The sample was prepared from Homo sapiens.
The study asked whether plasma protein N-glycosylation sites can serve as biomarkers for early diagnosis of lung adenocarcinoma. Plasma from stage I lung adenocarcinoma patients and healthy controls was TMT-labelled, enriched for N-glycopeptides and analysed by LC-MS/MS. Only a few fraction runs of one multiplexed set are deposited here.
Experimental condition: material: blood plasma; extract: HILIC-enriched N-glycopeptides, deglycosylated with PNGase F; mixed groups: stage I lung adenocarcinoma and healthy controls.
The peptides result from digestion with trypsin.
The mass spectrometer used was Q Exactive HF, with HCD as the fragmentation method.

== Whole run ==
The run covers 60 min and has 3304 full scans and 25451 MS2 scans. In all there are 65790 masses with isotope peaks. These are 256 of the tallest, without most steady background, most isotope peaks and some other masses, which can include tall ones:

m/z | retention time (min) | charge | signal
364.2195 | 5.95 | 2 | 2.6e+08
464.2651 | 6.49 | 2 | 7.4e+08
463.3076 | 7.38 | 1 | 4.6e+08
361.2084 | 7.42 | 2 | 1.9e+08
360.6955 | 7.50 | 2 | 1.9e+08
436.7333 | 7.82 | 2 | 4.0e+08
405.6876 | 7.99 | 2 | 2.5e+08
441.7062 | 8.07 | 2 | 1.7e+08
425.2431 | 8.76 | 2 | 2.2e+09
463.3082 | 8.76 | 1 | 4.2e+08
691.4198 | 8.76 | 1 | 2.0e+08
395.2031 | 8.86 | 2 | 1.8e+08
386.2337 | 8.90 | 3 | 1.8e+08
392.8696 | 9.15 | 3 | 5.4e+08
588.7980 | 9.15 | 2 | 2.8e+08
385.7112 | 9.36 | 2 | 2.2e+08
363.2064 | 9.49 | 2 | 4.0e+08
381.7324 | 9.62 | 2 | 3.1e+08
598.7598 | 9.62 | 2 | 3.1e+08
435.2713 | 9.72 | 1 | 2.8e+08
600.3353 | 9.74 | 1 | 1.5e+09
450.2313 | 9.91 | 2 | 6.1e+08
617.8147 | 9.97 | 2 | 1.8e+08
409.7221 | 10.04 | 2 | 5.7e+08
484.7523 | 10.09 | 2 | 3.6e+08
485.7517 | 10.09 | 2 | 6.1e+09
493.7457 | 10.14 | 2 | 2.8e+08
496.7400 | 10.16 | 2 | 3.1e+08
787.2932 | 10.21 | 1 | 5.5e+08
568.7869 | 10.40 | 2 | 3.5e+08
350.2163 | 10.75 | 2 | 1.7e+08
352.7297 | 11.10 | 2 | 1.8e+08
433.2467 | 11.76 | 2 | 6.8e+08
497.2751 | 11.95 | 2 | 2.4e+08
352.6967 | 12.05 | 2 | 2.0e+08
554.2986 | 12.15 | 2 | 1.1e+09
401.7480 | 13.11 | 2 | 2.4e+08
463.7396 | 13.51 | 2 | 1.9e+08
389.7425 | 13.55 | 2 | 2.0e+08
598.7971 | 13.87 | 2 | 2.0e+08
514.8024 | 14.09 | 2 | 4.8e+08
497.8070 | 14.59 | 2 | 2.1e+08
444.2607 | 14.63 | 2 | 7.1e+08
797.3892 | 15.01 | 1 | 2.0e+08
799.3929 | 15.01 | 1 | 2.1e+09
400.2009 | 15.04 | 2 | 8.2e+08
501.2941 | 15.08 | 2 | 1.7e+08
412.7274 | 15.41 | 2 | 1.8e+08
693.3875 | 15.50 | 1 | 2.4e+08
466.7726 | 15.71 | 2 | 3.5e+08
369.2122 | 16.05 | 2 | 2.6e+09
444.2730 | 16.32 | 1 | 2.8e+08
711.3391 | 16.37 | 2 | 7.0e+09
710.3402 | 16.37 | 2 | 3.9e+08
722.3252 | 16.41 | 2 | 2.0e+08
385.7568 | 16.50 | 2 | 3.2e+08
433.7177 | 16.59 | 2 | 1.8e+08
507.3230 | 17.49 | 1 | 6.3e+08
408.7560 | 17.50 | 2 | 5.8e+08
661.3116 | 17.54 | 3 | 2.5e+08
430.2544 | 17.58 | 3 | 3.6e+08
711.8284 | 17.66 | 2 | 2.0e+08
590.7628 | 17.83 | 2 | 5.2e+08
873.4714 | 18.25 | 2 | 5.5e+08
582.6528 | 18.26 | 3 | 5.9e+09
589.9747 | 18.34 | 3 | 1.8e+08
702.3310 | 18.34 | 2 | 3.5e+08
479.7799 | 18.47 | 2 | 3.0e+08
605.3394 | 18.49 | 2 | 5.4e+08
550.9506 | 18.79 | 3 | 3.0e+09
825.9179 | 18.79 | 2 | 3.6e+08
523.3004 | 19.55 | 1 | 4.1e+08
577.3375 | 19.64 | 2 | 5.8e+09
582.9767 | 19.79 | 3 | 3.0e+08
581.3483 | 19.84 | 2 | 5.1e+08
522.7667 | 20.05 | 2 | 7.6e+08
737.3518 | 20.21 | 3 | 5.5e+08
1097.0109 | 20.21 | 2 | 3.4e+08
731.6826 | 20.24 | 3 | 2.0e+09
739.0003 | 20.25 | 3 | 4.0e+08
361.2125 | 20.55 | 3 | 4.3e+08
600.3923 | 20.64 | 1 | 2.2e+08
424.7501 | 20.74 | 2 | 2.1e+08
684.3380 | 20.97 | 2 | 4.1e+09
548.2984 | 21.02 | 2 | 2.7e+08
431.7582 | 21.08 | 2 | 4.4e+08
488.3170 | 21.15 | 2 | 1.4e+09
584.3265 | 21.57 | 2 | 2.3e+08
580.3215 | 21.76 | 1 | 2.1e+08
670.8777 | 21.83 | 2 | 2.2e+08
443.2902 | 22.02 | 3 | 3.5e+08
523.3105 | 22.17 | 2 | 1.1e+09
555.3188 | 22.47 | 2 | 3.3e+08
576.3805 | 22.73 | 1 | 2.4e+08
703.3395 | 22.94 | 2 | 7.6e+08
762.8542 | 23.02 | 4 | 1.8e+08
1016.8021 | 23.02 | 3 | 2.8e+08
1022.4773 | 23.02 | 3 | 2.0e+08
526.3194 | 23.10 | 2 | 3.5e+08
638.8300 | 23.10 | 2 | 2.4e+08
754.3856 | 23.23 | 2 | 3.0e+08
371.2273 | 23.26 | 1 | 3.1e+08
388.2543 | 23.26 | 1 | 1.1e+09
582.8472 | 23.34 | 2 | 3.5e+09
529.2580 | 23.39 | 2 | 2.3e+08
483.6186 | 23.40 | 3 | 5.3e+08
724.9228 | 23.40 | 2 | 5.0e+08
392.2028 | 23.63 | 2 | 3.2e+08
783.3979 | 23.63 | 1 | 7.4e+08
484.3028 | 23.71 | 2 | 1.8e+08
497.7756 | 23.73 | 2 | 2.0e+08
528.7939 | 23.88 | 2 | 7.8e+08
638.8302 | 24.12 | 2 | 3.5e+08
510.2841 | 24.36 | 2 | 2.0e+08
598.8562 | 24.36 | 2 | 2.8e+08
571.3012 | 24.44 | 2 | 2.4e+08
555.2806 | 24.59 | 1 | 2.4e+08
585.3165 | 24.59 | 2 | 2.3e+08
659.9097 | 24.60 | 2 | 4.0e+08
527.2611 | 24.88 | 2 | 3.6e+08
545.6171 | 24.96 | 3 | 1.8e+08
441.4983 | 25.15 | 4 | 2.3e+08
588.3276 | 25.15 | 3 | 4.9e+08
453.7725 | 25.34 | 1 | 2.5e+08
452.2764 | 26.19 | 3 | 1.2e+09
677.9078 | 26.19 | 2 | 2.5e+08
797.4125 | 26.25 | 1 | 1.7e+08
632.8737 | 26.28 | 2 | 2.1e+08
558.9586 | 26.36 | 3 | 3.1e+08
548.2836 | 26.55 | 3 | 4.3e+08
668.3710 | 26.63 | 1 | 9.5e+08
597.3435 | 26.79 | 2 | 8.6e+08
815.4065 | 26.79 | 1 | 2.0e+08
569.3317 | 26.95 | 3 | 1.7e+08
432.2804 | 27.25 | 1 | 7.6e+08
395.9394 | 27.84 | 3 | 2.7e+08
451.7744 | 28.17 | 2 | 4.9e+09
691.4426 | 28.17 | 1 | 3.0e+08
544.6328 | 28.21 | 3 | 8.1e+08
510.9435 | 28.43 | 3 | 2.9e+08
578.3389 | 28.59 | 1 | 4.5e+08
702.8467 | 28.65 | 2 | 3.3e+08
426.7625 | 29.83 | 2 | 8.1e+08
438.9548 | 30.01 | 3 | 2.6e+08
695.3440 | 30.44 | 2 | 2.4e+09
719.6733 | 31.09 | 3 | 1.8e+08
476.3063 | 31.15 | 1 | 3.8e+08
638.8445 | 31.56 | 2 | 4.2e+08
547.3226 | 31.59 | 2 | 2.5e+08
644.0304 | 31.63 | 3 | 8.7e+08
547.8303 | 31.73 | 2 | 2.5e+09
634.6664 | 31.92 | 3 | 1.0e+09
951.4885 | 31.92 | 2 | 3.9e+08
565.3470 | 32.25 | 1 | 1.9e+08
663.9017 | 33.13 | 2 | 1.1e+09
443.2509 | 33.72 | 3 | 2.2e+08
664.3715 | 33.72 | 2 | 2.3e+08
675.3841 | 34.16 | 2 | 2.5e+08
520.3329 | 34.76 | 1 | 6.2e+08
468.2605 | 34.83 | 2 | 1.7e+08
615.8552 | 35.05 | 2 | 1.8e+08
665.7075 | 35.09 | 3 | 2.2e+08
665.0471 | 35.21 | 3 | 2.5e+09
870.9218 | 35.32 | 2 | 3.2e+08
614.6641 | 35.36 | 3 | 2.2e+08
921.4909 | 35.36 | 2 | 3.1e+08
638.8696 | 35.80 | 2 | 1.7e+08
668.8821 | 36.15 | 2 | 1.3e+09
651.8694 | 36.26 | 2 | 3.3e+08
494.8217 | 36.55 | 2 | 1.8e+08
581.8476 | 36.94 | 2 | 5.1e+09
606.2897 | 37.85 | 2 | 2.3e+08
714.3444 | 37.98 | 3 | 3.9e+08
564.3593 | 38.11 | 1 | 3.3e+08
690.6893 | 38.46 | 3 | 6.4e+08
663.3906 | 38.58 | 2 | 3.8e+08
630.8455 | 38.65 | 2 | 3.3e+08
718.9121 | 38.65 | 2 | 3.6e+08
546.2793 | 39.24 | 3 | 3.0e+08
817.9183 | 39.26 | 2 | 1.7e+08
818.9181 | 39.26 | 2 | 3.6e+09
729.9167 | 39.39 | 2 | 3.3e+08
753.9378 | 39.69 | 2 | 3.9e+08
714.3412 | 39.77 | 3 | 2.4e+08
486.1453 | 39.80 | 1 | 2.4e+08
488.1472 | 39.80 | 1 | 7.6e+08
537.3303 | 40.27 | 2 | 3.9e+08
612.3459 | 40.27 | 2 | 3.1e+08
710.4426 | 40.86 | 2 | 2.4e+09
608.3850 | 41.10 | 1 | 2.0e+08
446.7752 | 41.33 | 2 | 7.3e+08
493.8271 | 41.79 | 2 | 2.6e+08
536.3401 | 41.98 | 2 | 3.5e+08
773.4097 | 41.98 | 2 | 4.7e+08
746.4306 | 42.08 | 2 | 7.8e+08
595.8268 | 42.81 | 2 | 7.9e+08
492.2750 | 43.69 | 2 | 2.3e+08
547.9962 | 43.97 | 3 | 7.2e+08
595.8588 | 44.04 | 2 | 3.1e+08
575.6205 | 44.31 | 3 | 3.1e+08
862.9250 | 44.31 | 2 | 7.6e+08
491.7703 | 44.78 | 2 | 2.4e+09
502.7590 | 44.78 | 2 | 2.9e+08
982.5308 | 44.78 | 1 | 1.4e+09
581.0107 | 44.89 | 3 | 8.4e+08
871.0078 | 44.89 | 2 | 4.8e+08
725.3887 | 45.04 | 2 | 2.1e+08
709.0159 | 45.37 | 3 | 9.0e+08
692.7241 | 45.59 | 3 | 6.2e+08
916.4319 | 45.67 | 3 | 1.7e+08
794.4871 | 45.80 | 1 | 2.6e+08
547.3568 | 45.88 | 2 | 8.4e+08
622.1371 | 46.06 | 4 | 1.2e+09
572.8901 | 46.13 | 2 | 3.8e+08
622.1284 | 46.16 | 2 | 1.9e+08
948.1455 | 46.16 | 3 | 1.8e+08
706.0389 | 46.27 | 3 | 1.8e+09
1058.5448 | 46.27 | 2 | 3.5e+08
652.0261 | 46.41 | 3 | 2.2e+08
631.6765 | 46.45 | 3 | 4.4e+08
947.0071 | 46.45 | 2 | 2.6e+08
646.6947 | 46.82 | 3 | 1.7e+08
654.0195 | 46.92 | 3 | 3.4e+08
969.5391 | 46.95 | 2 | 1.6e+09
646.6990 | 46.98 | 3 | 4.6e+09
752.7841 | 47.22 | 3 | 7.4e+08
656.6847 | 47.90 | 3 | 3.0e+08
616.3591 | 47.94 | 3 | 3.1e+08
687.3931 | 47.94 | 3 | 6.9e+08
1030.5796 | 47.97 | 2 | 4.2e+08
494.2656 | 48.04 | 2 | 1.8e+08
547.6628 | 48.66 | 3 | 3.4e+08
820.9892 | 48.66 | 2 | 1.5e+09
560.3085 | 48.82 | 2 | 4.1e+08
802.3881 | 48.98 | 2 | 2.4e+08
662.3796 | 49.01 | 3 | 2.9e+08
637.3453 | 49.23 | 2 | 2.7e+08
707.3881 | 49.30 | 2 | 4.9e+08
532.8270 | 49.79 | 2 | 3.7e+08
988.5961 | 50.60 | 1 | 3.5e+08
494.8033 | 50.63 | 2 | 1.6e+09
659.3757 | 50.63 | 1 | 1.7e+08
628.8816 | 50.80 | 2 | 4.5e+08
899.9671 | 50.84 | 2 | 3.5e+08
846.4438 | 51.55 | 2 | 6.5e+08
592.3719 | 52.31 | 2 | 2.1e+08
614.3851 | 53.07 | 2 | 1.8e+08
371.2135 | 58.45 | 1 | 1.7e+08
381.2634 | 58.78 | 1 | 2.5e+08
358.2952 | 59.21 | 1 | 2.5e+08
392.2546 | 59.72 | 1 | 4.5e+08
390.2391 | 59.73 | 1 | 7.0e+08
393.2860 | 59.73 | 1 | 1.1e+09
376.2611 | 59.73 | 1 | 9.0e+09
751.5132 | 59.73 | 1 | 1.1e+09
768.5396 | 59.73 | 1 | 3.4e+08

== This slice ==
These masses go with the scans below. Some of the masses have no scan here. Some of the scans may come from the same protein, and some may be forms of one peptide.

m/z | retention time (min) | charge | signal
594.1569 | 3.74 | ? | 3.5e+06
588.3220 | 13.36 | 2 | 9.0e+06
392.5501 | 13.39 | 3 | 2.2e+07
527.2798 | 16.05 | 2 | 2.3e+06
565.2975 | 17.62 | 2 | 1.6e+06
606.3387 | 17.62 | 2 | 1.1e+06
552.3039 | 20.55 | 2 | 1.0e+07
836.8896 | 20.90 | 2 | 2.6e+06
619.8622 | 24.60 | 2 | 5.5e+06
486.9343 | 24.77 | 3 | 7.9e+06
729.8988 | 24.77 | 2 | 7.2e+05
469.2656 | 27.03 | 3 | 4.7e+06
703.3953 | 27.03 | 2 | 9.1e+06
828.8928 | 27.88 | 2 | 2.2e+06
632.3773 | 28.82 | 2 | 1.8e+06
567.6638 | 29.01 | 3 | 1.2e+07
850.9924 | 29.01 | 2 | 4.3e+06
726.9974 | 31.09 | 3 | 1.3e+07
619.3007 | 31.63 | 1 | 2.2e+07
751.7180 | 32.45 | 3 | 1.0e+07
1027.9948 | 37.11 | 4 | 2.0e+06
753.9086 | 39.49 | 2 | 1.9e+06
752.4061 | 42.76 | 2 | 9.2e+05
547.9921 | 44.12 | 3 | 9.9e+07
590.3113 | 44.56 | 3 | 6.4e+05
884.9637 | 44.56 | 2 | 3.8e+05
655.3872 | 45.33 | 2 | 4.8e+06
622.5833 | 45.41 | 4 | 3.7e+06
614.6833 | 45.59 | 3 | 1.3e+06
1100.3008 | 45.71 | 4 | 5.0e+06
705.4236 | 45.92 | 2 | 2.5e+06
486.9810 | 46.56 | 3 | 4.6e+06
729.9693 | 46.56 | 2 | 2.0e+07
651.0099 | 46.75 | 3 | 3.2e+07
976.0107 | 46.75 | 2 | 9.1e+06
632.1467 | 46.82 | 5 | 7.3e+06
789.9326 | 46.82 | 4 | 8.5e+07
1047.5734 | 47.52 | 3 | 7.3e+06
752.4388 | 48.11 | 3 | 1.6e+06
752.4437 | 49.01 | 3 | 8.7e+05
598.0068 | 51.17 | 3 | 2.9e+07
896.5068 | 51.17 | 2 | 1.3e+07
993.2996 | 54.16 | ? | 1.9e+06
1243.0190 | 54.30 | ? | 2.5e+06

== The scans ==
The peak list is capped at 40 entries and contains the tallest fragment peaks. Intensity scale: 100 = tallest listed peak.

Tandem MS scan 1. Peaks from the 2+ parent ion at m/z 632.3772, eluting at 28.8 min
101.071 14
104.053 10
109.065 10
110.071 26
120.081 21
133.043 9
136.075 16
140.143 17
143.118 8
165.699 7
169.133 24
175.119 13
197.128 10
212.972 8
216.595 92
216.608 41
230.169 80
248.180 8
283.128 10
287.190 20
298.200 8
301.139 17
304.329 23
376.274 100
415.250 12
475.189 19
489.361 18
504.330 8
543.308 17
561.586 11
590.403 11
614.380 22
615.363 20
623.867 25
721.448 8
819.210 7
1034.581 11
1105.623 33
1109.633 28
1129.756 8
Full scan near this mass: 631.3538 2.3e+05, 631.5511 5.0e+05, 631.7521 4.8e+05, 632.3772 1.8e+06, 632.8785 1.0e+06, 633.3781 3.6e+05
Annotation: y1 at 376.274, y2 at 489.361, y3 at 590.403, y4 at 721.448, b1 at 287.190, b2 at 415.250, b3 at 543.308, precursor-NH3 2+ at 623.867, immonium Q at 101.071, immonium M at 104.053, whole tag at 230.169
Putative peptide: [TMT6plex]-GQQMTLK[TMT6plex] [almost certain]

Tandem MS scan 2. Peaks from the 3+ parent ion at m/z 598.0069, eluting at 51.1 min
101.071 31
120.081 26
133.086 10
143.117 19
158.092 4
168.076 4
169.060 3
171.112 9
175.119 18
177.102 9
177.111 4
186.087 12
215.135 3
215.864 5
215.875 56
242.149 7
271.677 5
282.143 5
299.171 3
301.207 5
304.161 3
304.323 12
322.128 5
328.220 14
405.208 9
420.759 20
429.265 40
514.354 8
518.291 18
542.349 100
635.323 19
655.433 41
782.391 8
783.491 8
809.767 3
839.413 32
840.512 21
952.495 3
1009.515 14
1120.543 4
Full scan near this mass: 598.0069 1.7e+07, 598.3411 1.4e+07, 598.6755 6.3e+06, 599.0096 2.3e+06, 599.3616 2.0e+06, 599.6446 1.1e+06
Annotation: y1 at 175.119, y2 at 304.161, y3 at 405.208, y4 at 518.291, b1 at 301.207, b2 at 429.265, b3 at 542.349, b4 at 655.433, b5 at 783.491, b6 at 840.512, y1-NH3 at 158.092, a3 at 514.354, int GL-CO at 143.117, int GL at 171.112, int QG at 186.087, int QL at 242.149, int LQG at 299.171, immonium Q at 101.071, immonium F at 120.081
Putative peptide: [TMT6plex]-AQLLQGLGFN[Deamidated]LTER at M+2 [highly likely]

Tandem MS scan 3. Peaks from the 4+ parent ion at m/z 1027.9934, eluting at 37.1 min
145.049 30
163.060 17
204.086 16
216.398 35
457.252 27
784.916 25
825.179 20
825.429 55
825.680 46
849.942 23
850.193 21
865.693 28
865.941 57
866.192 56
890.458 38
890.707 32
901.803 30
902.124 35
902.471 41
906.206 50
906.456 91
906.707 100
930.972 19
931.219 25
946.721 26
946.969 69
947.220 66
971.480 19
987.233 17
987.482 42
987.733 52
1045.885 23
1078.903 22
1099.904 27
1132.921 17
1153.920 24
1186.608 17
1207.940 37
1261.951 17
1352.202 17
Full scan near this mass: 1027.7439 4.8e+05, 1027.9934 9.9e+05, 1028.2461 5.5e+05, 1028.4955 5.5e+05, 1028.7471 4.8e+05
Annotation: nothing assigned
Putative peptide: unassigned

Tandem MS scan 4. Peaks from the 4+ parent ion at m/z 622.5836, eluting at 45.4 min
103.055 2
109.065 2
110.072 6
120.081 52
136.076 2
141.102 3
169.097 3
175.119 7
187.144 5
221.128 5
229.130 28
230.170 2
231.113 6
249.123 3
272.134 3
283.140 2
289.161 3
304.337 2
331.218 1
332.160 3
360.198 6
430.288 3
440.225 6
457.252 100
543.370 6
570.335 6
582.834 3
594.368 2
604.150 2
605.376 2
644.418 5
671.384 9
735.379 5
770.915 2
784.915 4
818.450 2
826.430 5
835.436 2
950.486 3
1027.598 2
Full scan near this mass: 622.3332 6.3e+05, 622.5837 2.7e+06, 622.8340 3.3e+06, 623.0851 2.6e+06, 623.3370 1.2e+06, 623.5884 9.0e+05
Annotation: y1 at 175.119, y2 at 289.161, y3 at 360.198, y4 at 457.252, y4 2+ at 229.130, y5 at 570.335, y6 at 671.384, y7 at 818.450, b1 at 331.218, b2 at 430.288, b3 at 543.370, b4 at 644.418, b8 at 1027.598, b9 2+ at 582.834, y2-NH3 at 272.134, y4-NH3 at 440.225, int PA-CO at 141.102, int PA at 169.097, int TF-CO at 221.128, int TF-H2O at 231.113, int TF at 249.123, int PAN at 283.140, immonium H at 110.072, immonium F at 120.081, whole tag at 230.170
Putative peptide: [TMT6plex]-TVLTPATNHMGN[Deamidated]VTFTIPANR at M+2 [more likely than not]; else [TMT6plex]-TVLTPATNHMGNVTFTIPANR at M+3 [less likely]

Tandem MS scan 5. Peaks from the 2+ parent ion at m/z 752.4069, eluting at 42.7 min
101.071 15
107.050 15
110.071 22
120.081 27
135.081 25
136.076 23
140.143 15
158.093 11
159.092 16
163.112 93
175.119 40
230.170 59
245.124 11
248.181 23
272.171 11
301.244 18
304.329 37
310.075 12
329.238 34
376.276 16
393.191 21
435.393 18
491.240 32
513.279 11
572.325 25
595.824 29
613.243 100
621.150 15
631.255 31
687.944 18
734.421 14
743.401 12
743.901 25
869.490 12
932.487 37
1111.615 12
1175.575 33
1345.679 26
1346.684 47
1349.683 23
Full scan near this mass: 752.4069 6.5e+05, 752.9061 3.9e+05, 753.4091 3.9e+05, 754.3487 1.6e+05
Annotation: y1 at 175.119, y3 at 393.191, y8 at 932.487, y10 at 1175.575, b1 at 329.238, b3 at 572.325, b6 at 869.490, b8 at 1111.615, y1-NH3 at 158.093, y2-NH3 at 245.124, a1 at 301.244, precursor-H2O 2+ at 743.401, whole tag at 230.170
Putative peptide: [TMT6plex]-VNEPSILEMSR [almost certain]

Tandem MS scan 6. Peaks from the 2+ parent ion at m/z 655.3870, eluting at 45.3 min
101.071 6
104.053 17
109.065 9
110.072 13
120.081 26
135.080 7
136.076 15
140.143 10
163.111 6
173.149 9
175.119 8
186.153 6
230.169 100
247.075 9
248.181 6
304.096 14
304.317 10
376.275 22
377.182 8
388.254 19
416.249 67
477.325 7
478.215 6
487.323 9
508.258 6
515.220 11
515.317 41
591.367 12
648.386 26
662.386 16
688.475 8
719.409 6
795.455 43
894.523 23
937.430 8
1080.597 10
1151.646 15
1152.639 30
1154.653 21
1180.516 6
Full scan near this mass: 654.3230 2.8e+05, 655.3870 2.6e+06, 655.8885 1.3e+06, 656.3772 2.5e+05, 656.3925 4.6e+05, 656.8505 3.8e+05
Annotation: y1 at 376.275, y2 at 477.325, y4 at 591.367, y5 at 648.386, y6 at 795.455, y7 at 894.523, b1 at 416.249, b2 at 515.317, b3 at 662.386, b4 at 719.409, a1 at 388.254, a2 at 487.323, immonium F at 120.081, whole tag at 230.169
Putative peptide: [TMT6plex]-WVFGGGTK[TMT6plex] [almost certain]

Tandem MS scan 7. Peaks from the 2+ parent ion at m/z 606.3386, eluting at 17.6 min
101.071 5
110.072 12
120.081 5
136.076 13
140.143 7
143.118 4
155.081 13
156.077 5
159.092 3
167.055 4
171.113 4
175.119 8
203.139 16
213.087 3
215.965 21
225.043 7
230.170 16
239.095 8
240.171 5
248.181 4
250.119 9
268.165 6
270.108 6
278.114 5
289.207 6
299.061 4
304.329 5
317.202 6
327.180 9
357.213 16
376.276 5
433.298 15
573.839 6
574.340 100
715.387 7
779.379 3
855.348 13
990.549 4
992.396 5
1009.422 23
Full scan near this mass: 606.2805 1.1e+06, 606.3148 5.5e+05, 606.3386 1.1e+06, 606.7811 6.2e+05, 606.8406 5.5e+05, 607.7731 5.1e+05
Annotation: y1 at 376.276, y2 at 433.298, b1 at 317.202, b5 at 779.379, b5-CH4SO at 715.387, a1 at 289.207, precursor-CH4SO 2+ at 574.340, whole tag at 230.170
Putative peptide: [TMT6plex]-SM[Oxidation]TVDGK[TMT6plex] [about even]

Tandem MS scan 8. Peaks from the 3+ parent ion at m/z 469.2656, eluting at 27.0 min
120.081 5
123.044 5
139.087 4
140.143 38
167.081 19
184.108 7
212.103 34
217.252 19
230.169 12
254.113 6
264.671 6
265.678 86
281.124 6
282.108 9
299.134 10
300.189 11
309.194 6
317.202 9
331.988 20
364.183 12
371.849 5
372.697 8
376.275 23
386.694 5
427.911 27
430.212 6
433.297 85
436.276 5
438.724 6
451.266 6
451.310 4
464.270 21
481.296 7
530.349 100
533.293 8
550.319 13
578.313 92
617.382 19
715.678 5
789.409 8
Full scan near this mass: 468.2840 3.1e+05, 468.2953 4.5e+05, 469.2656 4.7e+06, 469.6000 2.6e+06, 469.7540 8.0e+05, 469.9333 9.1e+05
Annotation: y1 at 376.275, y2 at 433.297, y3 at 530.349, y3 2+ at 265.678, y4 at 617.382, y4 2+ at 309.194, b1 at 317.202, b2 at 464.270, b3 at 578.313, b5 at 789.409, y4-H2O 2+ at 300.189, a2 at 436.276, a3 at 550.319, int NP-CO at 184.108, int NP at 212.103, int PNS-H2O at 281.124, int PNS at 299.134, immonium F at 120.081, whole tag at 230.169
Putative peptide: [TMT6plex]-SFNPNSPGK[TMT6plex] [almost certain]

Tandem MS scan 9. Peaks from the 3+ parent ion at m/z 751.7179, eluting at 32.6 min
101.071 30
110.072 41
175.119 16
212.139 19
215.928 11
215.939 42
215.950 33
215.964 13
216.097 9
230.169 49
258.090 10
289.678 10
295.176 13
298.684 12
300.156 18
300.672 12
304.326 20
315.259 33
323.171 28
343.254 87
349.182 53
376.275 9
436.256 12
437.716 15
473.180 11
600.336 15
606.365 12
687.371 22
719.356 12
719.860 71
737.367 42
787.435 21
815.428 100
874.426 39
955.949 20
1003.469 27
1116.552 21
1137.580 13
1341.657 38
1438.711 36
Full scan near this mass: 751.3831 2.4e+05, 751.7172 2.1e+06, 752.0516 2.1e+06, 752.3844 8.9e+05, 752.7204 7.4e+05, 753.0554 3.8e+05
Annotation: y1 at 175.119, y3 at 349.182, b1 at 343.254, b3 at 600.336, b4 at 687.371, b5 at 815.428, a1 at 315.259, a5 at 787.435, int QPP at 323.171, int PPQI at 436.256, int PC[Carbamidomethyl]SQ at 473.180, immonium Q at 101.071, immonium H at 110.072, whole tag at 230.169
Putative peptide: [TMT6plex]-IPC[Carbamidomethyl]SQPPQIEHGTIN[Deamidated]SSR at M+2 [more likely than not]

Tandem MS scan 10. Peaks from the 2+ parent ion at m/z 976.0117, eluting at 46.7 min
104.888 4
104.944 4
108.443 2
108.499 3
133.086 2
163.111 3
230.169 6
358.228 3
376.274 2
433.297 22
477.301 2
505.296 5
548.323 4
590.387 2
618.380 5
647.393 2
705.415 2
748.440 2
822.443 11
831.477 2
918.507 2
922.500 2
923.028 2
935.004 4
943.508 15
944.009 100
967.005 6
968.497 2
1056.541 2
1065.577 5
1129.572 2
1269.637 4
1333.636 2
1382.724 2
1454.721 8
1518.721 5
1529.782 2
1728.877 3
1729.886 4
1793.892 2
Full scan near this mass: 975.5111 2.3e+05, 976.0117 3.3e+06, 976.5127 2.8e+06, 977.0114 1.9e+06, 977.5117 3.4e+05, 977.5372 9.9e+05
Annotation: y1 at 376.274, y2 at 433.297, y3 at 548.323, y4 at 647.393, y5 at 748.440, y8 at 1129.572, b2 at 358.228, b3 at 505.296, b4 at 618.380, b5 at 705.415, y6-CH4SO at 831.477, y7-CH4SO at 918.507, y8-CH4SO at 1065.577, a3 at 477.301, a4 at 590.387, whole tag at 230.169
Putative peptide: [TMT6plex]-GAFISN[Deamidated]FSM[Oxidation]TVDGK[TMT6plex] at M+2 [more likely than not]; else [TMT6plex]-GAFISNFSM[Oxidation]TVDGK[TMT6plex] at M+3 [less likely]

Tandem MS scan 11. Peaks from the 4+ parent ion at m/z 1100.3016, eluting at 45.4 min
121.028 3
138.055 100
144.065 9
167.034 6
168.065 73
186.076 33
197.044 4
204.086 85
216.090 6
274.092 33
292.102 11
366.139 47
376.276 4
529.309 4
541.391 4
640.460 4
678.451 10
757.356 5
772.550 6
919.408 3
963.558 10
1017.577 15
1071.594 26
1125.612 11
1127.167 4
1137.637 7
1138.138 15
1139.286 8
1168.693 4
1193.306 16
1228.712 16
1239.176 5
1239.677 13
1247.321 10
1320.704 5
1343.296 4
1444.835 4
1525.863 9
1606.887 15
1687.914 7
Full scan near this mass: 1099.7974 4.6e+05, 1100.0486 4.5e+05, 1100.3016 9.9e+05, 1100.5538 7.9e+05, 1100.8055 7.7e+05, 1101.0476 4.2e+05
Annotation: y1 at 376.276, y5 at 772.550, b3 at 541.391, b4 at 678.451, ox HexNAc fragment at 138.055, ox HexNAc fragment at 144.065, ox HexNAc-2H2O at 168.065, ox HexNAc-H2O at 186.076, ox HexNAc at 204.086, ox HexHexNAc at 366.139, Y0 2+ at 1127.167, Y1 2+ at 1228.712
Putative peptide: [TMT6plex]-VVLHPNYSQVDIGLIK[TMT6plex] with an N-glycan of about 2143 Da, composition not settled, taking the precursor as the M+2 isotope peak [highly likely]

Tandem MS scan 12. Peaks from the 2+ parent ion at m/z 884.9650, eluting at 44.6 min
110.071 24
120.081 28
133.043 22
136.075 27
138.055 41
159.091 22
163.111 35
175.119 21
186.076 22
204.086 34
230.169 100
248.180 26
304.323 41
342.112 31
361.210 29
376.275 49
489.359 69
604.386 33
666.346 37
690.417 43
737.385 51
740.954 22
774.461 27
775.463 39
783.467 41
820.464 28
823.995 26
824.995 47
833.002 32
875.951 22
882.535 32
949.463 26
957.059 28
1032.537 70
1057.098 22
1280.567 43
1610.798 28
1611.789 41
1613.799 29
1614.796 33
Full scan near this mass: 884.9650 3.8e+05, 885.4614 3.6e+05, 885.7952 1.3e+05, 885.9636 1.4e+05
Annotation: y1 at 376.275, y2 at 489.359, y3 at 604.386, y5 at 820.464, y7 at 1032.537, b1 at 361.210, b4 at 666.346, b5 at 737.385, b7 at 949.463, b10 at 1280.567, precursor-H2O 2+ at 875.951, immonium F at 120.081, whole tag at 230.169
Putative peptide: [TMT6plex]-MTGFAPDTDDLK[TMT6plex] [almost certain]

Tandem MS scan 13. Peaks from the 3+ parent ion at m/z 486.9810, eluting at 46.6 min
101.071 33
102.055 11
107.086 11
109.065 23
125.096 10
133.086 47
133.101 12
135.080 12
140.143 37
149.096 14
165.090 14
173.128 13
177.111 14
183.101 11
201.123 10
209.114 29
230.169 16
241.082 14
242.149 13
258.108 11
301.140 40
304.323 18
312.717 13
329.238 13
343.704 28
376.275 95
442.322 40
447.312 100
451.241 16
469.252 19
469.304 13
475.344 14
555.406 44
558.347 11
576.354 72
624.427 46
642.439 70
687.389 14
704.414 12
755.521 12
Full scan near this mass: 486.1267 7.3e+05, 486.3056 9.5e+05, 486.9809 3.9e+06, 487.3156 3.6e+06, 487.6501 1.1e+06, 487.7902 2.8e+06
Annotation: y1 at 376.275, y2 at 447.312, y3 at 576.354, y4 at 704.414, b1 at 329.238, b2 at 442.322, b3 at 555.406, b4 at 642.439, b5 at 755.521, y3-H2O at 558.347, y4-NH3 at 687.389, y4-H2O 2+ at 343.704, b4-H2O at 624.427, int IS-CO at 173.128, int IS at 201.123, int LQ at 242.149, int QE at 258.108, immonium Q at 101.071, immonium E at 102.055, whole tag at 230.169
Putative peptide: [TMT6plex]-VLISLQEAK[TMT6plex] [almost certain]

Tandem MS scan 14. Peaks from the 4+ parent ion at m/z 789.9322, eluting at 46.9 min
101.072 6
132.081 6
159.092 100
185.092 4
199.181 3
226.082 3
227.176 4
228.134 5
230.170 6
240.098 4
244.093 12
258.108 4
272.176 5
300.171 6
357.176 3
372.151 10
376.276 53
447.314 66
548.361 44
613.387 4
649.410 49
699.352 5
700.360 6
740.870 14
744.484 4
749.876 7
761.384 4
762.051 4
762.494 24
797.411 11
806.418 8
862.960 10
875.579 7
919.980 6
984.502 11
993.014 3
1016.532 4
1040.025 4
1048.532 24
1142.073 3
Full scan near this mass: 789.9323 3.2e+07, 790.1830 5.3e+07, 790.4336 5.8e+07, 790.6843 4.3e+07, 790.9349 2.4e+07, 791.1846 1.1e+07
Annotation: y1 at 376.276, y2 at 447.314, y3 at 548.361, y4 at 649.410, y5 at 762.494, y6 at 875.579, b4 at 700.360, y5-H2O at 744.484, int LI-CO at 199.181, int LI at 227.176, int NL at 228.134, int EQ-H2O at 240.098, int EQ at 258.108, int WL-CO at 272.176, int WL at 300.171, immonium Q at 101.072, immonium W at 159.092, whole tag at 230.170
Putative peptide: [TMT6plex]-M[Oxidation]VSHHNLTTGATLIN[Deamidated]EQWLLTTAK[TMT6plex] at M+2 [less likely]; else [TMT6plex]-M[Oxidation]VSHHN[Deamidated]LTTGATLINEQWLLTTAK[TMT6plex] at M+2 [less likely]; else [TMT6plex]-M[Oxidation]VSHHNLTTGATLINEQWLLTTAK[TMT6plex] at M+3 [less likely]; else [TMT6plex]-M[Oxidation]VSHHNLTTGATLINEQ[Deamidated]WLLTTAK[TMT6plex] at M+2 [less likely]

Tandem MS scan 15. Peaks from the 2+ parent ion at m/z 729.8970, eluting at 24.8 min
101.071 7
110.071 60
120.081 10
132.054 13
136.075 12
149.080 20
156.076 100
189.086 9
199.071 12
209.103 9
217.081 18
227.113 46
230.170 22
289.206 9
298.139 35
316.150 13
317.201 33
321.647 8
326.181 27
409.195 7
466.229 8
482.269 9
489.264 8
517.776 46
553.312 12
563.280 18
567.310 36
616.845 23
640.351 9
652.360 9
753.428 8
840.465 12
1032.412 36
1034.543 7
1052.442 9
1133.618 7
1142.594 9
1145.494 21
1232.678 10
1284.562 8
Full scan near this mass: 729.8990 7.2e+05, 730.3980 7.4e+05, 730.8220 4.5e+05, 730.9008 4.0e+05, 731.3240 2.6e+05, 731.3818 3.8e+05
Annotation: y1 at 156.076, y2 at 227.113, y3 at 326.181, y5 at 482.269, y11 at 1142.594, b1 at 317.201, b4 at 640.351, b5 at 753.428, b6 at 840.465, b7 2+ at 489.264, b8 at 1034.543, b8 2+ at 517.776, b9 at 1133.618, b9 2+ at 567.310, b10 at 1232.678, b10 2+ at 616.845, b11 2+ at 652.360, y2-H2O at 209.103, a1 at 289.206, immonium H at 110.071, whole tag at 230.170
Putative peptide: [TMT6plex]-SPPEISHGVVAH [almost certain]

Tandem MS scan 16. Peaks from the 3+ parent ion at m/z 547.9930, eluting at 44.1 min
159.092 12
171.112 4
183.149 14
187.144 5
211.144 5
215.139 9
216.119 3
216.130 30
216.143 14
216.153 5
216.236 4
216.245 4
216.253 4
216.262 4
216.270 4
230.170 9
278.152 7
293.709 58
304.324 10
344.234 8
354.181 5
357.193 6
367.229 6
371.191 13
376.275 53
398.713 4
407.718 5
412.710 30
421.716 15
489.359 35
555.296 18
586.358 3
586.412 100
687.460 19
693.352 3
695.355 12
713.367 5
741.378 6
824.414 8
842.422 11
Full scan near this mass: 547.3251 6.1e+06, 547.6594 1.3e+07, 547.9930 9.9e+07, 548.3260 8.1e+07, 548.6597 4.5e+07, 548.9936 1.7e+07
Annotation: y1 at 376.275, y2 at 489.359, y3 at 586.412, y3 2+ at 293.709, y4 at 687.460, y4 2+ at 344.234, b1 at 367.229, int PL-CO at 183.149, int TL-CO at 187.144, int PL at 211.144, int TL at 215.139, immonium W at 159.092, whole tag at 230.170
Putative peptide: [TMT6plex]-HAN[Deamidated]WTLTPLK[TMT6plex] at M+2 [highly likely]

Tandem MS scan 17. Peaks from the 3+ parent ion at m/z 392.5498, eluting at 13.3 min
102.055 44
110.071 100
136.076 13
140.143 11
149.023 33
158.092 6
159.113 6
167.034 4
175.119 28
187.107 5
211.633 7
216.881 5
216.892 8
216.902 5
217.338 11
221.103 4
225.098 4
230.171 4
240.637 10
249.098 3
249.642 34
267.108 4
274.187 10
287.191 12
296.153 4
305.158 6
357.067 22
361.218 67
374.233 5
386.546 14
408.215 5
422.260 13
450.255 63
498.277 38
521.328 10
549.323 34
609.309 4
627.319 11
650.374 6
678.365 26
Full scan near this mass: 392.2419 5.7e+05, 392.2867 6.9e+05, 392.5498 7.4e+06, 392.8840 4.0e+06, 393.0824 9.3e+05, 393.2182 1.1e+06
Annotation: y1 at 175.119, y2 at 274.187, y3 at 361.218, y4 at 498.277, y4 2+ at 249.642, y5 at 627.319, b1 at 287.191, b2 at 450.255, b3 at 549.323, b4 at 678.365, b5 2+ at 408.215, y1-NH3 at 158.092, y4-H2O 2+ at 240.637, y5-H2O at 609.309, y5-H2O 2+ at 305.158, a2 at 422.260, a3 at 521.328, a4 at 650.374, precursor-H2O 3+ at 386.546, int SV-CO at 159.113, int SV at 187.107, int HS at 225.098, int EH-H2O at 249.098, int EH at 267.108, immonium E at 102.055, immonium H at 110.071, immonium Y at 136.076, whole tag at 230.171
Putative peptide: [TMT6plex]-GYVEHSVR [almost certain]

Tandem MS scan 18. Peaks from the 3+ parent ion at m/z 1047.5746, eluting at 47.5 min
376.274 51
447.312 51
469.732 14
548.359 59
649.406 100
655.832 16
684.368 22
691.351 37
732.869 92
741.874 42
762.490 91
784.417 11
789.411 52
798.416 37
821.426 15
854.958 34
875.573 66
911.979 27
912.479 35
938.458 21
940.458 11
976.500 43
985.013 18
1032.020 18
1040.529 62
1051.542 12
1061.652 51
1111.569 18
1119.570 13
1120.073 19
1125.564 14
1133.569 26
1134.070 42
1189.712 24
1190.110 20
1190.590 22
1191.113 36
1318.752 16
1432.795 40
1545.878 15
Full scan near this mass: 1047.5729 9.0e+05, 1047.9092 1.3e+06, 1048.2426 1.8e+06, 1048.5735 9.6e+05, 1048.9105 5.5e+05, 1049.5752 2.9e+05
Annotation: y1 at 376.274, y2 at 447.312, y3 at 548.359, y4 at 649.406, y5 at 762.490, y6 at 875.573, y7 at 1061.652, y8 at 1189.712, y9 at 1318.752, y10 at 1432.795, y11 at 1545.878, b4 at 684.368, b5 at 821.426
Putative peptide: [TMT6plex]-MVSHHN[Deamidated]LTTGATLINEQWLLTTAK[TMT6plex] at M+2 [more likely than not]; else [TMT6plex]-MVSHHNLTTGATLINEQWLLTTAK[TMT6plex] at M+3 [less likely]

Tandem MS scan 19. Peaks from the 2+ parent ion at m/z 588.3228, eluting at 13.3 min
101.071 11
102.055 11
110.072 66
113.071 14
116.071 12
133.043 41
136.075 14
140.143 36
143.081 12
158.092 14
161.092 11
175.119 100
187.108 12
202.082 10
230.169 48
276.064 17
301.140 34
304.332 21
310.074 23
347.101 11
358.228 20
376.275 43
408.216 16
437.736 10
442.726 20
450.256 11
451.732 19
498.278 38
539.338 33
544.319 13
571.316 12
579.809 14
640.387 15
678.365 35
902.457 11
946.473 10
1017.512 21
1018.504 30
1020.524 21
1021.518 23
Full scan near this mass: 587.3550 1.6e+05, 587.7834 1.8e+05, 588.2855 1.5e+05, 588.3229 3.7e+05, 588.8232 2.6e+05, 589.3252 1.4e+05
Same neutral mass as scan 17, in a different charge state and at about the same time. The peaks in common include that scan's b2, b4, b5 2+, y1 and y4.
Annotation: y1 at 175.119, y4 at 498.278, b2 at 450.256, b4 at 678.365, b5 2+ at 408.216, b6 at 902.457, b6 2+ at 451.732, y1-NH3 at 158.092, b6-H2O 2+ at 442.726, precursor-NH3 2+ at 579.809, immonium E at 102.055, immonium H at 110.072, immonium Y at 136.075, whole tag at 230.169
Putative peptide: [TMT6plex]-GYVEHSVR [almost certain]

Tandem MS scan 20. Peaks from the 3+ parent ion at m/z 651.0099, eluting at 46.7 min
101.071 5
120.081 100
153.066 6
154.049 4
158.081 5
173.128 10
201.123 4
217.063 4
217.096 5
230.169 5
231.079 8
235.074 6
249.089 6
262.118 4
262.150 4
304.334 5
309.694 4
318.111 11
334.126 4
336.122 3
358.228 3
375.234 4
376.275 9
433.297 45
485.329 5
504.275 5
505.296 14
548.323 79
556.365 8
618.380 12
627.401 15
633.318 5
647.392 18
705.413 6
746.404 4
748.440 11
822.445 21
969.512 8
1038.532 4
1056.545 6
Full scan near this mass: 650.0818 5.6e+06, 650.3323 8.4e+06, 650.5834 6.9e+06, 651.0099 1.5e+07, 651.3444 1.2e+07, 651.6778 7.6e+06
Annotation: y1 at 376.275, y2 at 433.297, y3 at 548.323, y4 at 647.392, y5 at 748.440, b2 at 358.228, b3 at 505.296, b4 at 618.380, b5 at 705.413, int IS-CO at 173.128, int IS at 201.123, int SM[Oxidation]-H2O at 217.063, int M[Oxidation]T-H2O at 231.079, int SM[Oxidation] at 235.074, int M[Oxidation]T at 249.089, int SM[Oxidation]T-H2O at 318.111, int SM[Oxidation]T at 336.122, immonium F at 120.081, whole tag at 230.169
Putative peptide: [TMT6plex]-GAFISN[Deamidated]FSM[Oxidation]TVDGK[TMT6plex] at M+2 [highly likely]; else [TMT6plex]-GAFISNFSM[Oxidation]TVDGK[TMT6plex] at M+3 [less likely]

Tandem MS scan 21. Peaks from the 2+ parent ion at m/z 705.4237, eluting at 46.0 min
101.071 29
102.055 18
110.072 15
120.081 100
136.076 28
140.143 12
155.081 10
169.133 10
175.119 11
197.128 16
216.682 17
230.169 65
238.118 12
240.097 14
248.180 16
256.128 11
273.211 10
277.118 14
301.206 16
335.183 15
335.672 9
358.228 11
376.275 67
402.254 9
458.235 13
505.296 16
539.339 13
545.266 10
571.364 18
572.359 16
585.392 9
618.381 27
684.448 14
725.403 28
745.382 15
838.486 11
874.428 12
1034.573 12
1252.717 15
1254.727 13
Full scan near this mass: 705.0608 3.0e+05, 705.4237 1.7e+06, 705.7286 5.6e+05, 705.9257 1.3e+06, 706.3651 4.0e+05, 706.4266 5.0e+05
Annotation: y1 at 376.275, y4 at 725.403, y5 at 838.486, b1 at 301.206, b2 at 402.254, b4 at 572.359, b8 at 1034.573, a1 at 273.211, immonium F at 120.081, whole tag at 230.169
Putative peptide: [TMT6plex]-ATGILSFDK[TMT6plex] [almost certain]

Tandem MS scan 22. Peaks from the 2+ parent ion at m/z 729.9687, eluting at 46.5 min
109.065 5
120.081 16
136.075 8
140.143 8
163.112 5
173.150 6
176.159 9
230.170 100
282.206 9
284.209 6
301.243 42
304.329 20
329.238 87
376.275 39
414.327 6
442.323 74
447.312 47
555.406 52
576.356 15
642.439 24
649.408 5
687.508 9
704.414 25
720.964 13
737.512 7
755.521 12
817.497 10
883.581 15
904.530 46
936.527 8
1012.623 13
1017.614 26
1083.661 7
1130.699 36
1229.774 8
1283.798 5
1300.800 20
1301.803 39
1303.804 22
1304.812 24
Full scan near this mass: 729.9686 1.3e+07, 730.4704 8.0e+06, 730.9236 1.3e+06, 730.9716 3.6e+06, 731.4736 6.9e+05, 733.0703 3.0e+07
The same neutral mass as scan 13, at another charge and at about the same time. The peaks in common include scan 13's b2, b3, b4, b5, y1, y2, y3 and y4.
Annotation: y1 at 376.275, y2 at 447.312, y3 at 576.356, y4 at 704.414, y5 at 817.497, y6 at 904.530, y7 at 1017.614, y8 at 1130.699, b1 at 329.238, b2 at 442.323, b3 at 555.406, b4 at 642.439, b5 at 755.521, b6 at 883.581, b7 at 1012.623, b8 at 1083.661, b5-H2O at 737.512, a1 at 301.243, a2 at 414.327, precursor-H2O 2+ at 720.964, whole tag at 230.170
Putative peptide: [TMT6plex]-VLISLQEAK[TMT6plex] [almost certain]

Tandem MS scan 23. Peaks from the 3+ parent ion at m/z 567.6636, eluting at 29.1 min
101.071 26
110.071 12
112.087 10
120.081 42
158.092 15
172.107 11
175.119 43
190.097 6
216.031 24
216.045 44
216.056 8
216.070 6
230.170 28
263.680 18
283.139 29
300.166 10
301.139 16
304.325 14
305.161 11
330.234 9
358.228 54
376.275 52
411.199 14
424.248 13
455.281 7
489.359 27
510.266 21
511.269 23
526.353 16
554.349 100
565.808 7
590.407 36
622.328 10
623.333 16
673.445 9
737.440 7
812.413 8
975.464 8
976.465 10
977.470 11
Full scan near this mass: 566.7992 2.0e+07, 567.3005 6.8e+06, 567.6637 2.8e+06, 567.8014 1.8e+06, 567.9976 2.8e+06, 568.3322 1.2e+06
Compared with scan 1, this peptide measures about 437.23 Da heavier. The peaks in common include scan 1's y1, y2 and y3.
Annotation: y1 at 376.275, y2 at 489.359, y3 at 590.407, y4 at 737.440, b1 at 358.228, b2 at 455.281, b3 at 554.349, y4-CH4SO at 673.445, y5-H2O 2+ at 424.248, y8-NH3 2+ at 565.808, a1 at 330.234, a3 at 526.353, int PGQ at 283.139, int PGQQ at 411.199, immonium Q at 101.071, whole tag at 230.170
Putative peptide: [TMT6plex]-QPVPGQQM[Oxidation]TLK[TMT6plex] [almost certain]

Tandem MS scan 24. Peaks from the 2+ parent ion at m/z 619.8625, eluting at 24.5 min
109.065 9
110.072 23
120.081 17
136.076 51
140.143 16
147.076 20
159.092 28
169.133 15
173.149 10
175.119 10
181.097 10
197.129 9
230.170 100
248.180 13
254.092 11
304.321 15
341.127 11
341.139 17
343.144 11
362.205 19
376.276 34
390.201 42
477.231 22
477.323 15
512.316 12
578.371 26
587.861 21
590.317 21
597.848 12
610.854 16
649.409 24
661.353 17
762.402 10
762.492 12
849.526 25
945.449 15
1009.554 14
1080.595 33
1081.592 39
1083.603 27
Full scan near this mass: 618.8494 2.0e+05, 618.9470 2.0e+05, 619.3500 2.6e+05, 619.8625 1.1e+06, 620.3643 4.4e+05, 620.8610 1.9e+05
Annotation: y1 at 376.276, y2 at 477.323, y3 at 578.371, y4 at 649.409, y5 at 762.492, y6 at 849.526, b1 at 390.201, b2 at 477.231, b3 at 590.317, b4 at 661.353, b5 at 762.402, a1 at 362.205, precursor-H2O 2+ at 610.854, whole tag at 230.170
Putative peptide: [TMT6plex]-C[Carbamidomethyl]SLATTK[TMT6plex] [almost certain]

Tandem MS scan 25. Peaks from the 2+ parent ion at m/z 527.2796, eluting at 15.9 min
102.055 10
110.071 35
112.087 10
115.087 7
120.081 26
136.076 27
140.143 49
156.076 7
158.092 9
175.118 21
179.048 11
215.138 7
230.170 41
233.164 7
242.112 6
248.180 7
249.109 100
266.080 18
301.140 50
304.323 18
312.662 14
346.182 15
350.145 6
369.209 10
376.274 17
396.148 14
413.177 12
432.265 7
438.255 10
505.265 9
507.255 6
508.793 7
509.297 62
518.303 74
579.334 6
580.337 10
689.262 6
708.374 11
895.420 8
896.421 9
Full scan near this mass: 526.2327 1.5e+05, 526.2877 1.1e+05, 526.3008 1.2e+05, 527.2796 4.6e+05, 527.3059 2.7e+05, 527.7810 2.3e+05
Annotation: nothing assigned
Putative peptide: not identified

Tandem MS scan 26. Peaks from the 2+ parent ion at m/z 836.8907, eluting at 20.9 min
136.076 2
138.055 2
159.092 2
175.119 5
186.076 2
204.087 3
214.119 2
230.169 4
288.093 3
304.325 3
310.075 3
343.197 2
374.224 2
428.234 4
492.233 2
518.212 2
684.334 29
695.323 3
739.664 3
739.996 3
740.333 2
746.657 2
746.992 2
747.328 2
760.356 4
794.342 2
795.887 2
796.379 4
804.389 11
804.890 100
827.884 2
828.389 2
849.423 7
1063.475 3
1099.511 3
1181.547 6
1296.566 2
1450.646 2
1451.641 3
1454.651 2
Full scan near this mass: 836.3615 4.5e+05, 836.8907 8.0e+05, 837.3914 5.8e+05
Annotation: y1 at 175.119, y7 at 849.423, b2 at 492.233, b2-CH4SO at 428.234, whole tag at 230.169
Putative peptide: [TMT6plex]-M[Oxidation]DGASN[Deamidated]VTC[Carbamidomethyl]INSR at M+2 [less likely]

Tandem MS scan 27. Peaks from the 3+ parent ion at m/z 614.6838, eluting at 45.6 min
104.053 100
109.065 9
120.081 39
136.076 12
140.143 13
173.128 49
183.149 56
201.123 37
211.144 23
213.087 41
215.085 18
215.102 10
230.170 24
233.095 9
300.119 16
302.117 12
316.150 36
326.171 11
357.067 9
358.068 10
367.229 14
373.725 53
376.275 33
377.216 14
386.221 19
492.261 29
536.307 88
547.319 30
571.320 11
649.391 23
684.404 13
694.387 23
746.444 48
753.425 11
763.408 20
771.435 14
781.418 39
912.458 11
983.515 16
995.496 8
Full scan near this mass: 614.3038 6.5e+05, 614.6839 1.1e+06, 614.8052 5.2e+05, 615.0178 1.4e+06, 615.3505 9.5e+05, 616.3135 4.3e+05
Annotation: y1 at 376.275, y2 at 536.307, y3 at 649.391, y4 at 746.444, y4 2+ at 373.725, b1 at 367.229, b3 at 571.320, b4 at 684.404, b5 at 771.435, b5 2+ at 386.221, b7 at 983.515, b7 2+ at 492.261, b5-H2O at 753.425, b5-H2O 2+ at 377.216, int LS-CO at 173.128, int LP-CO at 183.149, int LS at 201.123, int LP at 211.144, int PD at 213.087, int SPD at 300.119, int PDL at 326.171, immonium F at 120.081, whole tag at 230.170
Putative peptide: [TMT6plex]-HFGLSPDLPIC[Carbamidomethyl]K[TMT6plex] [almost certain]

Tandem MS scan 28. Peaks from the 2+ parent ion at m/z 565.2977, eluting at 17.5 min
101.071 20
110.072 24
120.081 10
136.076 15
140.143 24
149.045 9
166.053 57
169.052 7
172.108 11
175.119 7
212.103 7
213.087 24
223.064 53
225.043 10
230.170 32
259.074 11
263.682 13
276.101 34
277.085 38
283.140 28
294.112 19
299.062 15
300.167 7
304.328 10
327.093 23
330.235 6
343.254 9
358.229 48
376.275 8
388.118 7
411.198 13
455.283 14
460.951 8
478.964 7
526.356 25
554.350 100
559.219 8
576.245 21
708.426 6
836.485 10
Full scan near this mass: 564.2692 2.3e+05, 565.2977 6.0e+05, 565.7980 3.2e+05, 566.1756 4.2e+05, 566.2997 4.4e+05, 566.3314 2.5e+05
Compared with scan 23, this peptide measures about 571.39 Da lighter. The peaks in common include that scan's b1, b2 and b3. Moved by the same mass: that scan's y4 to 166.053 (y1 here).
Annotation: y1 at 166.053, y2 at 294.112, y5 at 576.245, b1 at 358.229, b2 at 455.283, b3 at 554.350, b5 at 708.426, b6 at 836.485, y2-H2O at 276.101, y2-NH3 at 277.085, y5-NH3 at 559.219, a1 at 330.235, a3 at 526.356, int PGQ at 283.140, int PGQQ at 411.198, immonium Q at 101.071, whole tag at 230.170
Putative peptide: [TMT6plex]-QPVPGQQM[Oxidation] [almost certain]

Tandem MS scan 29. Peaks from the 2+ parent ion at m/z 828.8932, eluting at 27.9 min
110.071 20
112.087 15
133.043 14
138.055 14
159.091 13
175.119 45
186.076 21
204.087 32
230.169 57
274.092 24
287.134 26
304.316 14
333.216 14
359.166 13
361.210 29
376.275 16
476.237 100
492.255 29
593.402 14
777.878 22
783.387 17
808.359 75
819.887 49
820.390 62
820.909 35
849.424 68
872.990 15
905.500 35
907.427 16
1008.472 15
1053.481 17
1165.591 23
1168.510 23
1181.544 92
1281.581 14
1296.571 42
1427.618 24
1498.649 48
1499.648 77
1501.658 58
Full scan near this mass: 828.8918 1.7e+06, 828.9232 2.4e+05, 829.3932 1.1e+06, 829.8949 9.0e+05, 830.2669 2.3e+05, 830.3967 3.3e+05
Annotation: y1 at 175.119, y7 at 849.424, b1 at 361.210, b2 at 476.237, y3-NH3 at 359.166, a1 at 333.216, immonium R-NH3 at 112.087, immonium C(cam) at 133.043, whole tag at 230.169
Putative peptide: [TMT6plex]-MDGASN[Deamidated]VTC[Carbamidomethyl]INSR at M+2 [about even]

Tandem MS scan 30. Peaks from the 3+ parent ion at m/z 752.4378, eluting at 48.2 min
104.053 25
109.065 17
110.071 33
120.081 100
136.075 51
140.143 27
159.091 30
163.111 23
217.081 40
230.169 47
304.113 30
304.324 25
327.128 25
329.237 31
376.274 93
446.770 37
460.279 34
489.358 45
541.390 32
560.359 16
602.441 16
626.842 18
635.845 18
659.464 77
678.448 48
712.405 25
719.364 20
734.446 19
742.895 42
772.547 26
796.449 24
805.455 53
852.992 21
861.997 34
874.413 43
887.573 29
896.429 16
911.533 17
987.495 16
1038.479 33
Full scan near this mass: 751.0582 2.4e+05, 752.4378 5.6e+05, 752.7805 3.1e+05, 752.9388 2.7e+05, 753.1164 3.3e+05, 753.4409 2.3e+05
Annotation: y1 at 376.274, y2 at 489.358, y3 at 602.441, y4 at 659.464, y5 at 772.547, y6 at 887.573, b1 at 329.237, b3 at 541.390, b4 at 678.448, immonium H at 110.071, immonium Y at 136.075, whole tag at 230.169
Putative peptide: [TMT6plex]-VVLHPN[Deamidated]YSQ[Deamidated]VDIGLIK[TMT6plex] [more likely than not]; else [TMT6plex]-VVLHPN[Deamidated]YSQVDIGLIK[TMT6plex] at M+1 [less likely]; else [TMT6plex]-VVLHPNYSQ[Deamidated]VDIGLIK[TMT6plex] at M+1 [less likely]

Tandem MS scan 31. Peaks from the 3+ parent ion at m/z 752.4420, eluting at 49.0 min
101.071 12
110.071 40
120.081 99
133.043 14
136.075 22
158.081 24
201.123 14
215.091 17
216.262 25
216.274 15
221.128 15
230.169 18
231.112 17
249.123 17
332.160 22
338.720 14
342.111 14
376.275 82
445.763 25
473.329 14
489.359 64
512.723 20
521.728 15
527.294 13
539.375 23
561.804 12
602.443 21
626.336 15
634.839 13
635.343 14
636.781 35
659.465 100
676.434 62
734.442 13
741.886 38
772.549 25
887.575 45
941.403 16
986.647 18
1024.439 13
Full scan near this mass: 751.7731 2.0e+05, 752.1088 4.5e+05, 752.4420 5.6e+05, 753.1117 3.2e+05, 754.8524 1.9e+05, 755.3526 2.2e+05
Annotation: y1 at 376.275, y2 at 489.359, y3 at 602.443, y4 at 659.465, y5 at 772.549, y6 at 887.575, y7 at 986.647, b6 2+ at 445.763, b7 2+ at 527.294, b9 2+ at 634.839, b11 2+ at 741.886, b8-H2O 2+ at 561.804, b9-NH3 2+ at 626.336, immonium Q at 101.071, immonium H at 110.071, immonium Y at 136.075, whole tag at 230.169, b9 2+ iso1 at 635.343
Putative peptide: [TMT6plex]-VVLHPN[Deamidated]YSQVDIGLIK[TMT6plex] at M+1 [highly likely]

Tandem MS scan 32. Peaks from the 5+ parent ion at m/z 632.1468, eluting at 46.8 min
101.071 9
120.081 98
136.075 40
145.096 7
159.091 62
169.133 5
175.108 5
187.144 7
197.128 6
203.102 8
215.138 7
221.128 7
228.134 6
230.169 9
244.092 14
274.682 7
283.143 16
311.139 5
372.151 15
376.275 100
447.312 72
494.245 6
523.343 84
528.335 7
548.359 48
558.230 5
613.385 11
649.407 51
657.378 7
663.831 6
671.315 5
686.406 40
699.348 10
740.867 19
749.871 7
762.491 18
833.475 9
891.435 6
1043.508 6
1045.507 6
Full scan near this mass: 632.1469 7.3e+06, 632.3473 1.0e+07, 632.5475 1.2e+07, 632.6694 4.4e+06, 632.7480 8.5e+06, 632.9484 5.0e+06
Annotation: y1 at 376.275, y2 at 447.312, y3 at 548.359, y3 2+ at 274.682, y4 at 649.407, y5 at 762.491, int TT-CO at 175.108, int LT-CO at 187.144, int LT-H2O at 197.128, int TT at 203.102, int LT at 215.138, int IN at 228.134, int NE at 244.092, int NEQ at 372.151, int NEQW at 558.230, immonium Q at 101.071, immonium W at 159.091, whole tag at 230.169
Putative peptide: [TMT6plex]-M[Oxidation]VSHHN[Deamidated]LTTGATLINEQWLLTTAK[TMT6plex] at M+2 [less likely]; else [TMT6plex]-M[Oxidation]VSHHNLTTGATLIN[Deamidated]EQWLLTTAK[TMT6plex] at M+2 [less likely]; else [TMT6plex]-M[Oxidation]VSHHNLTTGATLINEQWLLTTAK[TMT6plex] at M+3 [less likely]; else [TMT6plex]-M[Oxidation]VSHHNLTTGATLINEQ[Deamidated]WLLTTAK[TMT6plex] at M+2 [less likely]

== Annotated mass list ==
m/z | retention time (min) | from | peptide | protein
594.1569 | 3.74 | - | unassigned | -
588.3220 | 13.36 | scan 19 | [TMT6plex]-GYVEHSVR | HP
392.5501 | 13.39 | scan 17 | [TMT6plex]-GYVEHSVR | HP
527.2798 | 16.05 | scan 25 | unassigned | -
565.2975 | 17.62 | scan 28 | [TMT6plex]-QPVPGQQM[Oxidation] | C3
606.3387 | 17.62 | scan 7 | [TMT6plex]-SM[Oxidation]TVDGK[TMT6plex] (only a guess) | ITIH2, if the peptide is right
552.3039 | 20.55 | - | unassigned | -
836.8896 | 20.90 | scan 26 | [TMT6plex]-M[Oxidation]DGASN[Deamidated]VTC[Carbamidomethyl]INSR at M+2 (only a guess) | CFH, if the peptide is right
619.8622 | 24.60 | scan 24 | [TMT6plex]-C[Carbamidomethyl]SLATTK[TMT6plex] | C3
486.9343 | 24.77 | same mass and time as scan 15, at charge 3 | [TMT6plex]-SPPEISHGVVAH | CFH
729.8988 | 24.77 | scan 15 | [TMT6plex]-SPPEISHGVVAH | CFH
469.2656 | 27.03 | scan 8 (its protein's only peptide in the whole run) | [TMT6plex]-SFNPNSPGK[TMT6plex] | PON1 (rests on one peptide)
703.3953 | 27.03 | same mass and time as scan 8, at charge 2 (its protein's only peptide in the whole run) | [TMT6plex]-SFNPNSPGK[TMT6plex] | PON1 (rests on one peptide)
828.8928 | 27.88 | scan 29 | [TMT6plex]-MDGASN[Deamidated]VTC[Carbamidomethyl]INSR at M+2 (only a guess) | CFH, if the peptide is right
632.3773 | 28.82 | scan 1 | [TMT6plex]-GQQMTLK[TMT6plex] | C3
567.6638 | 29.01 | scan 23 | [TMT6plex]-QPVPGQQM[Oxidation]TLK[TMT6plex] | C3
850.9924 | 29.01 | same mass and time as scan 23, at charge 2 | [TMT6plex]-QPVPGQQM[Oxidation]TLK[TMT6plex] | C3
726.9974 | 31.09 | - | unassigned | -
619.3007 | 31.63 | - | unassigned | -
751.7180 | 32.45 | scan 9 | [TMT6plex]-IPC[Carbamidomethyl]SQPPQIEHGTIN[Deamidated]SSR at M+2 (uncertain) | CFH, if the peptide is right
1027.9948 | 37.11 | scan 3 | unassigned | -
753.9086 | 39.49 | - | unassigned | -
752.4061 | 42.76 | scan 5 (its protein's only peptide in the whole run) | [TMT6plex]-VNEPSILEMSR | APOL1 (rests on one peptide)
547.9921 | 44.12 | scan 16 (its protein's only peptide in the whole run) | [TMT6plex]-HAN[Deamidated]WTLTPLK[TMT6plex] at M+2 | PON1 (rests on one peptide)
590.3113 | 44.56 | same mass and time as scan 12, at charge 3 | [TMT6plex]-MTGFAPDTDDLK[TMT6plex] | C3
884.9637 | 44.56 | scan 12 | [TMT6plex]-MTGFAPDTDDLK[TMT6plex] | C3
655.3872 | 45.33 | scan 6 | [TMT6plex]-WVFGGGTK[TMT6plex] | -
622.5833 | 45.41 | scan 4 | [TMT6plex]-TVLTPATNHMGN[Deamidated]VTFTIPANR at M+2 (uncertain) | C3
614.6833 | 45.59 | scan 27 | [TMT6plex]-HFGLSPDLPIC[Carbamidomethyl]K[TMT6plex] | CFH
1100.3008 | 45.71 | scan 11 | [TMT6plex]-VVLHPNYSQVDIGLIK[TMT6plex] carrying about 2143 Da of N-glycan of unsettled composition, taking the precursor as the M+2 isotope peak | HP
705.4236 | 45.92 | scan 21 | [TMT6plex]-ATGILSFDK[TMT6plex] | HP
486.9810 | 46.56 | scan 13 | [TMT6plex]-VLISLQEAK[TMT6plex] | C3
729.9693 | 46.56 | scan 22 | [TMT6plex]-VLISLQEAK[TMT6plex] | C3
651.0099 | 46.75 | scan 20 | [TMT6plex]-GAFISN[Deamidated]FSM[Oxidation]TVDGK[TMT6plex] at M+2 | ITIH2
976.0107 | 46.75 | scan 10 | [TMT6plex]-GAFISN[Deamidated]FSM[Oxidation]TVDGK[TMT6plex] at M+2 (uncertain) | ITIH2
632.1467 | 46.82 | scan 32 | [TMT6plex]-M[Oxidation]VSHHN[Deamidated]LTTGATLINEQWLLTTAK[TMT6plex] at M+2 (only a guess) | HP (or a close relative), if the peptide is right
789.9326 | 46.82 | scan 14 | [TMT6plex]-M[Oxidation]VSHHNLTTGATLIN[Deamidated]EQWLLTTAK[TMT6plex] at M+2 (uncertain) | HP (or a close relative)
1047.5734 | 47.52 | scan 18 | [TMT6plex]-MVSHHN[Deamidated]LTTGATLINEQWLLTTAK[TMT6plex] at M+2 (uncertain) | HP (or a close relative)
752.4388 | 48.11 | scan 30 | [TMT6plex]-VVLHPN[Deamidated]YSQ[Deamidated]VDIGLIK[TMT6plex] (uncertain) | HP
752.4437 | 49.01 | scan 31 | [TMT6plex]-VVLHPN[Deamidated]YSQVDIGLIK[TMT6plex] at M+1 | HP
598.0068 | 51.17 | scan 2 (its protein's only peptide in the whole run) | [TMT6plex]-AQLLQGLGFN[Deamidated]LTER at M+2 | SERPINA6 (rests on one peptide)
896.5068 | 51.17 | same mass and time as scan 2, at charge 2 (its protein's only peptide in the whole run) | [TMT6plex]-AQLLQGLGFN[Deamidated]LTER at M+2 | SERPINA6 (rests on one peptide)
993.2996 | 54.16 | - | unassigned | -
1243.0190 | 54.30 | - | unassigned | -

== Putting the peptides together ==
- Scans 1, 4, 12, 13, 22, 23, 24 and 28: 7 peptides of Complement C3 (C3, P01024). These scans cover residues 74-94, 574-584, 873-879, 1147-1155 and 1408-1419 of its 1663 residues.
- Scans 8 and 16: 2 peptides of Serum paraoxonase/arylesterase 1 (PON1, P27169). These scans cover residues 76-84 and 251-260 of its 355 residues.
- Scans 11, 14, 17, 18, 19, 21, 30 and 31: 4 peptides of Haptoglobin (HP, P00738). These scans cover residues 42-49, 179-202, 236-251 and 371-379 of its 406 residues. 1 of the peptides could also come from a close relative. Scan 32 may belong here too.
- Scans 15 and 27: 2 peptides of Complement factor H (CFH, P08603). These scans cover residues 613-624 and 933-944 of its 1231 residues. Scans 9, 26 and 29 may belong here too.